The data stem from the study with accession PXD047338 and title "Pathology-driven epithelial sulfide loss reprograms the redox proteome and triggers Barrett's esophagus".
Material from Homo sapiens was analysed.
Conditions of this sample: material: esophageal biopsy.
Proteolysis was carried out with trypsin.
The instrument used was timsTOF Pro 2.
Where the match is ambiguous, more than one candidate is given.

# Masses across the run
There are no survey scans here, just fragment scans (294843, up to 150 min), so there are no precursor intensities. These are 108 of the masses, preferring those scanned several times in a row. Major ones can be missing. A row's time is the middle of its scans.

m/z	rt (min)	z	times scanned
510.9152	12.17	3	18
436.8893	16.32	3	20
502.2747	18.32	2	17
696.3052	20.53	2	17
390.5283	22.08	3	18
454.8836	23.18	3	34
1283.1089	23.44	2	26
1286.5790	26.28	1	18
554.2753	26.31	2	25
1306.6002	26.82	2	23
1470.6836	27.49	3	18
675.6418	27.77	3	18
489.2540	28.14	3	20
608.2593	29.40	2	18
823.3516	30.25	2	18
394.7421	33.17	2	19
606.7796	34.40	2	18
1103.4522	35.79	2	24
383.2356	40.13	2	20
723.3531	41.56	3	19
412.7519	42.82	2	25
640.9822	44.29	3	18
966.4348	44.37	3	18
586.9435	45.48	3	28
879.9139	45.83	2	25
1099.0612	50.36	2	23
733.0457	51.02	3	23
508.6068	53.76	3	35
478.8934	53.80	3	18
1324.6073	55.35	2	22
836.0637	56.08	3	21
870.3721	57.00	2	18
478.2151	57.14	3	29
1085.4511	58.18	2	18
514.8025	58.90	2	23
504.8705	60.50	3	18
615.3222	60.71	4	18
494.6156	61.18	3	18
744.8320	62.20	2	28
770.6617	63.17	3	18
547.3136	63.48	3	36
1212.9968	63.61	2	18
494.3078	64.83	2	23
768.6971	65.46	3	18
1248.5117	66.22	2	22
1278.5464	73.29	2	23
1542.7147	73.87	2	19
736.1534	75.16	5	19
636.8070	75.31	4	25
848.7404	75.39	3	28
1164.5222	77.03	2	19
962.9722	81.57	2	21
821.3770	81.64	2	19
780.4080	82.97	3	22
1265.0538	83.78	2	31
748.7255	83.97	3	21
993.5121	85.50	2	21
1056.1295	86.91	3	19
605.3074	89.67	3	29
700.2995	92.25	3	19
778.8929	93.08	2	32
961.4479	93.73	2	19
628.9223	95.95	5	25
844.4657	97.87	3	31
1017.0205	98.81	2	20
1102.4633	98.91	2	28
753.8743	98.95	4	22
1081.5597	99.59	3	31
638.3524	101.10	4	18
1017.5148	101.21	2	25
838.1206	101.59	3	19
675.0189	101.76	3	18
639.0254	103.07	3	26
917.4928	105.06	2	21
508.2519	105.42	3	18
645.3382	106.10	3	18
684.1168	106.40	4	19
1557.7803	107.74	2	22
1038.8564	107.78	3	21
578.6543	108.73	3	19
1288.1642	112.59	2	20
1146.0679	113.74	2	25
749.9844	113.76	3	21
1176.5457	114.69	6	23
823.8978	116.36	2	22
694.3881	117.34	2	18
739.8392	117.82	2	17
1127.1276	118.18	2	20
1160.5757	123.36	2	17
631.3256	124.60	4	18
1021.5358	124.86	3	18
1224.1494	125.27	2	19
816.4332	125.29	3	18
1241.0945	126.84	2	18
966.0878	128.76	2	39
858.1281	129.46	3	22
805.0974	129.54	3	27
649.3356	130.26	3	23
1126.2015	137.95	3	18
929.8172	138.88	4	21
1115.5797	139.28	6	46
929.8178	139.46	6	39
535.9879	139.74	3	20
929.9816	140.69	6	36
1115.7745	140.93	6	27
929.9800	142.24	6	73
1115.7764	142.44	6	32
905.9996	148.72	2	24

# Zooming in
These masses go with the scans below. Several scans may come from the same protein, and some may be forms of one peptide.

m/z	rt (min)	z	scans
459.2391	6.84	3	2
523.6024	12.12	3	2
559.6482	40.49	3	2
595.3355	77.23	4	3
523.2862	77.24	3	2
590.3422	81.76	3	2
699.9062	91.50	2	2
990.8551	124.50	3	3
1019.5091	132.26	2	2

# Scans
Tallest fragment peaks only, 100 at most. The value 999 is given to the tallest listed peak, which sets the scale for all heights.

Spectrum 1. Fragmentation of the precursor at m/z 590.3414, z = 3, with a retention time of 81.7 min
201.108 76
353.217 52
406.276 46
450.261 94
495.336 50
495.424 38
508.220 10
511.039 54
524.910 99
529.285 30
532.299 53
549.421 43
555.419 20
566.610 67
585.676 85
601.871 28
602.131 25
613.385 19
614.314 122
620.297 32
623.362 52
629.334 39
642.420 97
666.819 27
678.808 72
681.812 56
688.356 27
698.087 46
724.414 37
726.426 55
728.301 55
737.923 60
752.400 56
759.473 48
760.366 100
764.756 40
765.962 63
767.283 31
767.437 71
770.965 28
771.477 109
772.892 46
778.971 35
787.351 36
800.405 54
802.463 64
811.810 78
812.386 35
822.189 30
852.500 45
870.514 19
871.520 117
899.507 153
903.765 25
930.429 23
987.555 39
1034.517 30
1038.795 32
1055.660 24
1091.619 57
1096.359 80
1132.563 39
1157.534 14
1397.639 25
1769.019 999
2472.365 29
Peptide: EVFRPLKPADLTALAK
Chance of being right: 90%
Other possibilities: nothing close
From: Mitogen-activated protein kinase kinase kinase kinase 4 (MAP4K4, O95819)
Marked peaks: 450.261 y9^2 | 629.334 b5 | 724.414 b6-18 | 767.437 b14-18^2 | 770.965 y14^2 | 802.463 y8 | 852.500 b7-18 | 870.514 b7 | 899.507 y9 | 1769.019 prec

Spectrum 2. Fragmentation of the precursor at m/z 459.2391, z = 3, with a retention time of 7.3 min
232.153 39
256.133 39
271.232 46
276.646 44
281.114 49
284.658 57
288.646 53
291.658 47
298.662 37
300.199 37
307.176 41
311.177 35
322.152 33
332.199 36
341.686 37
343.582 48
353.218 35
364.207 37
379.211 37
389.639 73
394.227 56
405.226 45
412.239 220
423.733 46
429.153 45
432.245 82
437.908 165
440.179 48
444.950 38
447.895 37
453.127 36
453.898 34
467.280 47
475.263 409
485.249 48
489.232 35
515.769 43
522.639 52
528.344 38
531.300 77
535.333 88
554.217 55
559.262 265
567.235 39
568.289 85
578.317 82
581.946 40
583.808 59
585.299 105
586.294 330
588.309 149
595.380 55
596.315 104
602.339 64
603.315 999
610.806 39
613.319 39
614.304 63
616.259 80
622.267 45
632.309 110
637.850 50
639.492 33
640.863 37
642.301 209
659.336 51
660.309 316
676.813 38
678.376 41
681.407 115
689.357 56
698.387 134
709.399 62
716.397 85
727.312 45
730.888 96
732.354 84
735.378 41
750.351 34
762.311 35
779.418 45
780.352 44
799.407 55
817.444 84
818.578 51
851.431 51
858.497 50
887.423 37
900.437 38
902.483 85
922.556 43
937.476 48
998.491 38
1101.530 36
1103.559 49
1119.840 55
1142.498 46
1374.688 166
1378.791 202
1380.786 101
Peptide: RPGTM[Oxidation]TLQDGRK
Chance of being right: 90%
Other possibilities: nothing close
From: E3 ubiquitin-protein ligase SH3RF2 (SH3RF2, Q8TEC5)
Marked peaks: 311.177 b3 | 437.908 prec-64^3 | 475.263 y4 | 559.262 b5 | 585.299 y5-18 | 586.294 y5-17 | 603.315 y5 | 632.309 a6 | 642.301 b6-18 | 660.309 b6 | 698.387 y6-18 | 716.397 y6 | 817.444 y7

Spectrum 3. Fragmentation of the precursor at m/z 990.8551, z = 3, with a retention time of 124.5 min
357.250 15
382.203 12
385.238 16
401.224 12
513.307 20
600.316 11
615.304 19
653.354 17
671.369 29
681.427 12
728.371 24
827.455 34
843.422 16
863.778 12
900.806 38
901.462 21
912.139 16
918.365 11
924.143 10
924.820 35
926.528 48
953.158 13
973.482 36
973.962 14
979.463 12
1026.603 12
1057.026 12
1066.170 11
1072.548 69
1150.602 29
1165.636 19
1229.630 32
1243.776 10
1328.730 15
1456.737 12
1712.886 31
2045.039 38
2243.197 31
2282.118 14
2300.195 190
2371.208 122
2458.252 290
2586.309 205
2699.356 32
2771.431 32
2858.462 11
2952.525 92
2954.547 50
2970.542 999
Peptide: ISALQSAGVVVSM[Oxidation]SPAQLGTTIYKEFEK
Chance of being right: 90%
Other possibilities: nothing close
From: Succinate--CoA ligase [ADP/GDP-forming] subunit alpha, mitochondrial (SUCLG1, P53597)
Marked peaks: 357.250 a4 | 385.238 b4 | 513.307 b5 | 653.354 b7-18 | 671.369 b7 | 827.455 b9 | 843.422 y6 | 924.143 y26^3 | 926.528 b10 | 953.158 y27^3 | 973.482 y17^2 | 1072.548 y19^2 | 1150.602 y21^2 | 1229.630 y23^2 | 1328.730 y11 | 2045.039 y18 | 2243.197 y20 | 2300.195 y21 | 2371.208 y22 | 2458.252 y23 | 2586.309 y24 | 2699.356 y25 | 2970.542 prec

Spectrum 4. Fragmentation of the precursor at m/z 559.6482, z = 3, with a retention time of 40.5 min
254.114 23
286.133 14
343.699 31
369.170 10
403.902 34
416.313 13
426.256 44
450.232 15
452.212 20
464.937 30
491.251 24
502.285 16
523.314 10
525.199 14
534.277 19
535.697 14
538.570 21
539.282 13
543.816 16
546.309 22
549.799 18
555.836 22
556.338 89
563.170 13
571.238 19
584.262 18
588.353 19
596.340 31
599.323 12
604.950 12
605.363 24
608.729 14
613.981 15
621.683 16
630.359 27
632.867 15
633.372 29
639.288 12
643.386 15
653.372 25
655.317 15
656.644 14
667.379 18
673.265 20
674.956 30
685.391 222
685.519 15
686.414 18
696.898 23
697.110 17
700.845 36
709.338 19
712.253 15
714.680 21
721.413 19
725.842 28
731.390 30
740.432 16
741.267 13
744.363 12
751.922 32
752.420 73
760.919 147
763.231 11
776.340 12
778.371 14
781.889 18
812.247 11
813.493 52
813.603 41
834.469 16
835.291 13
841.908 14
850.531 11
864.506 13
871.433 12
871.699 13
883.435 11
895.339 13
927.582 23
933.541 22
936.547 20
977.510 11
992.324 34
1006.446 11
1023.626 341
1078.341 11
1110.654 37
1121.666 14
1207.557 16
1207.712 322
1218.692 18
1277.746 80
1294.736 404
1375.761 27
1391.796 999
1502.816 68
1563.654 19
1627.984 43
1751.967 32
Peptide: GVEPSPSPIKPGDIKR
Chance of being right: 99%
Other possibilities: nothing close
From: Ubiquitin recognition factor in ER-associated degradation protein 1 (UFD1, Q92890)
Marked peaks: 452.212 b5-18 | 555.836 y10^2 | 588.353 y5 | 667.379 y6-18 | 685.391 y6 | 751.922 b15^2 | 752.420 y14-17^2 | 760.919 y14^2 | 813.493 y7 | 1023.626 y9 | 1110.654 y10 | 1207.712 y11 | 1277.746 y12-17 | 1294.736 y12 | 1391.796 y13 | 1502.816 b15

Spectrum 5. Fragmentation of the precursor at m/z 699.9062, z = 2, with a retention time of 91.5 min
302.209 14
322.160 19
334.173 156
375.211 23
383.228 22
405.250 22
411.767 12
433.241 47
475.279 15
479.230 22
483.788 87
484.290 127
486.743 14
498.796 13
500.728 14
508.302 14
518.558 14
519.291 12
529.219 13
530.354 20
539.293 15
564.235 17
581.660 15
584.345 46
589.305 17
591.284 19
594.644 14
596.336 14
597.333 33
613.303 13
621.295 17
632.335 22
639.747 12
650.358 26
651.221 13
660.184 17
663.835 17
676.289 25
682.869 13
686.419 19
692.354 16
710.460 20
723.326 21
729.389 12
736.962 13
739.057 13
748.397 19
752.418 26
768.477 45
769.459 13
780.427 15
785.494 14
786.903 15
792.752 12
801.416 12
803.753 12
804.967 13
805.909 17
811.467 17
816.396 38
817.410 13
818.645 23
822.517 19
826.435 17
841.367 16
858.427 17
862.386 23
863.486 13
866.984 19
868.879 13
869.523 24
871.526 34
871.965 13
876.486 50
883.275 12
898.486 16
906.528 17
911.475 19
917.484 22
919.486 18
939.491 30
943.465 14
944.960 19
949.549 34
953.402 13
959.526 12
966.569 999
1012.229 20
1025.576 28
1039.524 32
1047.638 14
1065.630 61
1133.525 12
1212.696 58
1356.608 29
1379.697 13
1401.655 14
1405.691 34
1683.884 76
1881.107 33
Peptide: SVFVPTAIVNPVR
Chance of being right: 99%
Other possibilities: nothing close
From: E3 ubiquitin-protein ligase SH3RF2 (SH3RF2, Q8TEC5)
Marked peaks: 334.173 b3 | 383.228 int PTAI | 433.241 b4 | 475.279 y9-17^2 | 483.788 y9^2 | 584.345 y5 | 596.336 int PTAIVN | 768.477 y7 | 869.523 y8 | 949.549 y9-17 | 966.569 y9 | 1047.638 y10-18 | 1065.630 y10 | 1212.696 y11

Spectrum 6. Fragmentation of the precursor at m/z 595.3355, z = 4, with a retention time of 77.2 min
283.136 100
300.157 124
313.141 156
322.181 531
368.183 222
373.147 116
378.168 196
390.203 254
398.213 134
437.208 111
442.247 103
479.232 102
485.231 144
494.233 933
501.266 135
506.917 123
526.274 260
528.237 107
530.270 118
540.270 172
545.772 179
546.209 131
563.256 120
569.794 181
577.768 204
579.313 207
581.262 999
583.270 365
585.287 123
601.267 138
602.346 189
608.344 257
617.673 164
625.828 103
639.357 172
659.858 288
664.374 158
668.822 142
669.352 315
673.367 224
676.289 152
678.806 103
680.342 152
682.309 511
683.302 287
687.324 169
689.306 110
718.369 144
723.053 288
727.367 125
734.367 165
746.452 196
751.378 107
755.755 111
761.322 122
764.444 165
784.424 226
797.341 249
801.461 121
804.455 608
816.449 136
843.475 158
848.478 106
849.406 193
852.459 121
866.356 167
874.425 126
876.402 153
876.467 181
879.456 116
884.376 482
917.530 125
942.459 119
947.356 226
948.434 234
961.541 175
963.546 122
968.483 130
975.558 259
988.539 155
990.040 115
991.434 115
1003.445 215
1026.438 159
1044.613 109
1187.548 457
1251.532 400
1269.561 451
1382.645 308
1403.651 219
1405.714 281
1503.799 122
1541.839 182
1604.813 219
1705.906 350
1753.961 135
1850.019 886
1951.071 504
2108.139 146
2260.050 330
Peptide: LVGGTTPGKGGQTHLGLPVFNTVK
Chance of being right: 90%
Other possibilities: nothing close
From: Succinate--CoA ligase [ADP/GDP-forming] subunit alpha, mitochondrial (SUCLG1, P53597)
Marked peaks: 608.344 y5 | 755.755 y23^3 | 784.424 y15^2 | 804.455 y7 | 848.478 y16^2 | 917.530 y8 | 1753.961 b19-17 | 1850.019 y18 | 1951.071 y19
Probable co-eluting peptide: EM[Oxidation]YKTDLEKDIISDTSGDFR (4+), giving 494.233 y4 | 581.262 y5 | 682.309 y6 | 797.341 y7 | 884.376 y8 | 1026.438 b8 | 1269.561 b10 | 1382.645 b11

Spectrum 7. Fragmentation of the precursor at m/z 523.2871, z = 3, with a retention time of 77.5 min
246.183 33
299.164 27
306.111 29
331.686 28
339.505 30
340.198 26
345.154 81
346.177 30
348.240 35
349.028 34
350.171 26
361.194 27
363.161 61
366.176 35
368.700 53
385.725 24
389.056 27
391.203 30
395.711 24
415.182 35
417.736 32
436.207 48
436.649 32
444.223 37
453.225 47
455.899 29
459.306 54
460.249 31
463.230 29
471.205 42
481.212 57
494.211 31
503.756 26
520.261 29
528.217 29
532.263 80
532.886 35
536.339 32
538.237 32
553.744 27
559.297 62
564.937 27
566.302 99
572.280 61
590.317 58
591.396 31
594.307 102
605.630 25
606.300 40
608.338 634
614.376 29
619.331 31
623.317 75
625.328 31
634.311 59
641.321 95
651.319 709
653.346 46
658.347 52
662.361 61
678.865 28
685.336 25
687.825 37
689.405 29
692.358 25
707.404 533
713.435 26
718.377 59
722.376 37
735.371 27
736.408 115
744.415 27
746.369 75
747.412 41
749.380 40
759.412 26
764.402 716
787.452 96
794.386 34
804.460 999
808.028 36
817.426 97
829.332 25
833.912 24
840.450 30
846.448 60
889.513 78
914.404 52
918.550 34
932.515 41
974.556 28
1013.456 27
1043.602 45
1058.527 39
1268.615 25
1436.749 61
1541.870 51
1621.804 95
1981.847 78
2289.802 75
Peptide: GGQTHLGLPVFNTVK
Chance of being right: 99%
Other possibilities: nothing close
From: Succinate--CoA ligase [ADP/GDP-forming] subunit alpha, mitochondrial (SUCLG1, P53597)
Marked peaks: 246.183 y2 | 481.212 b5 | 566.302 a6 | 594.307 b6 | 608.338 y5 | 651.319 b7 | 689.405 y6-18 | 707.404 y6 | 736.408 a8 | 747.412 y14-17^2 | 764.402 b8 | 804.460 y7 | 974.556 y9

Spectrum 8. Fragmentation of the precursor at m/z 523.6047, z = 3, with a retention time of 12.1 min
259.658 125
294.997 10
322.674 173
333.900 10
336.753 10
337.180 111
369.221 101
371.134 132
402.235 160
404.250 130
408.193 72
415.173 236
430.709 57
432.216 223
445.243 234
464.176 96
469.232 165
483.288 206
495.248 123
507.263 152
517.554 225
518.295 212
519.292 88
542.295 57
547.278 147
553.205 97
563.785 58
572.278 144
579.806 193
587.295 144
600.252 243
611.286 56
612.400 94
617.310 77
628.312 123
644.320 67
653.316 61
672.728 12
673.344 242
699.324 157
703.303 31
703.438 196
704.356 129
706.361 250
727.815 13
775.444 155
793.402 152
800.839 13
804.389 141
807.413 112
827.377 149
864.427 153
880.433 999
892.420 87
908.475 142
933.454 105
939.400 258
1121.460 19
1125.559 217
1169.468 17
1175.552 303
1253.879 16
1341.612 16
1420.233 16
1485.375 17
Peptide: TKTNPFSSSTNKEK
Chance of being right: 99%
Other possibilities: nothing close
From: Protein SDA1 homolog (SDAD1, Q9NVU7)
Marked peaks: 404.250 y3 | 432.216 b8^2 | 445.243 b4 | 518.295 y4 | 542.295 b5 | 611.286 y11-17^2 | 706.361 y6 | 793.402 y7 | 880.433 y8

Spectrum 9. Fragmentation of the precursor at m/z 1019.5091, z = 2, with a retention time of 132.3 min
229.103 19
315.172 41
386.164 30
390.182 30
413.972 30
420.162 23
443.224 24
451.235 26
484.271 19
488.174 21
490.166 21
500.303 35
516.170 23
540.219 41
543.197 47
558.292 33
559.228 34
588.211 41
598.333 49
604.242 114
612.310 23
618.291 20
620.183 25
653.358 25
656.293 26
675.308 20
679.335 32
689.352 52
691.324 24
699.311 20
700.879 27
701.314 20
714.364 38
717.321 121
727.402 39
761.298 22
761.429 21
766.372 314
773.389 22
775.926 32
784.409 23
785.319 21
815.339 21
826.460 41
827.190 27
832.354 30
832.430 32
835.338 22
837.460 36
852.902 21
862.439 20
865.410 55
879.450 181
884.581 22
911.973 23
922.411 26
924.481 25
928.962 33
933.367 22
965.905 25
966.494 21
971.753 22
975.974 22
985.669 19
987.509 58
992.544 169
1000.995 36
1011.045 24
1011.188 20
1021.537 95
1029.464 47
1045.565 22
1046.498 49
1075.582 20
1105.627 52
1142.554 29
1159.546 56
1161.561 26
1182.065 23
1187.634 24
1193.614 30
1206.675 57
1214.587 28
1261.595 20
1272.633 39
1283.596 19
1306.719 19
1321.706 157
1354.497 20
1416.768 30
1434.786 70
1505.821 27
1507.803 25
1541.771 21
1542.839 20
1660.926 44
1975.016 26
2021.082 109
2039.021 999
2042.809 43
Peptide: ANEAM[Oxidation]AIDTLLISDELFR
Chance of being right: 99%
Other possibilities: nothing close
From: Protein pelota homolog (PELO, Q9BRX2)
Marked peaks: 386.164 b4 | 516.170 b5-17 | 604.242 b6 | 679.335 y5 | 699.311 b7-18 | 717.321 b7 | 766.372 y6 | 815.339 b8-17 | 832.354 b8 | 862.439 y15^2 | 879.450 y7 | 987.509 prec-64^2 | 992.544 y8 | 1029.464 b10-17 | 1046.498 b10 | 1105.627 y9 | 1142.554 b11-17 | 1159.546 b11 | 1206.675 y10 | 1272.633 b12 | 1321.706 y11 | 1416.768 y12-18 | 1434.786 y12 | 1505.821 y13

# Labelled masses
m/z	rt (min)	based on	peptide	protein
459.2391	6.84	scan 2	RPGTM[Oxidation]TLQDGRK	SH3RF2
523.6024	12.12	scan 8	TKTNPFSSSTNKEK	SDAD1
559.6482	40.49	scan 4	GVEPSPSPIKPGDIKR	UFD1
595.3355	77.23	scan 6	LVGGTTPGKGGQTHLGLPVFNTVK	SUCLG1
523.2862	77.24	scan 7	GGQTHLGLPVFNTVK	SUCLG1
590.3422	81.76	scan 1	EVFRPLKPADLTALAK	MAP4K4
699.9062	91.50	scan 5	SVFVPTAIVNPVR	SH3RF2
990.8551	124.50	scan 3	ISALQSAGVVVSM[Oxidation]SPAQLGTTIYKEFEK	SUCLG1
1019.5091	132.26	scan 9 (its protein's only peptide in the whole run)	ANEAM[Oxidation]AIDTLLISDELFR	PELO (rests on one peptide)

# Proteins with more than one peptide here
- Scans 2 and 5: 2 peptides of E3 ubiquitin-protein ligase SH3RF2 (SH3RF2, Q8TEC5). These scans cover residues 90-101 and 484-496 of its 729 residues.
- Scans 3, 6 and 7: 3 peptides of Succinate--CoA ligase [ADP/GDP-forming] subunit alpha, mitochondrial (SUCLG1, P53597). These scans cover residues 82-105 and 315-342 of its 346 residues.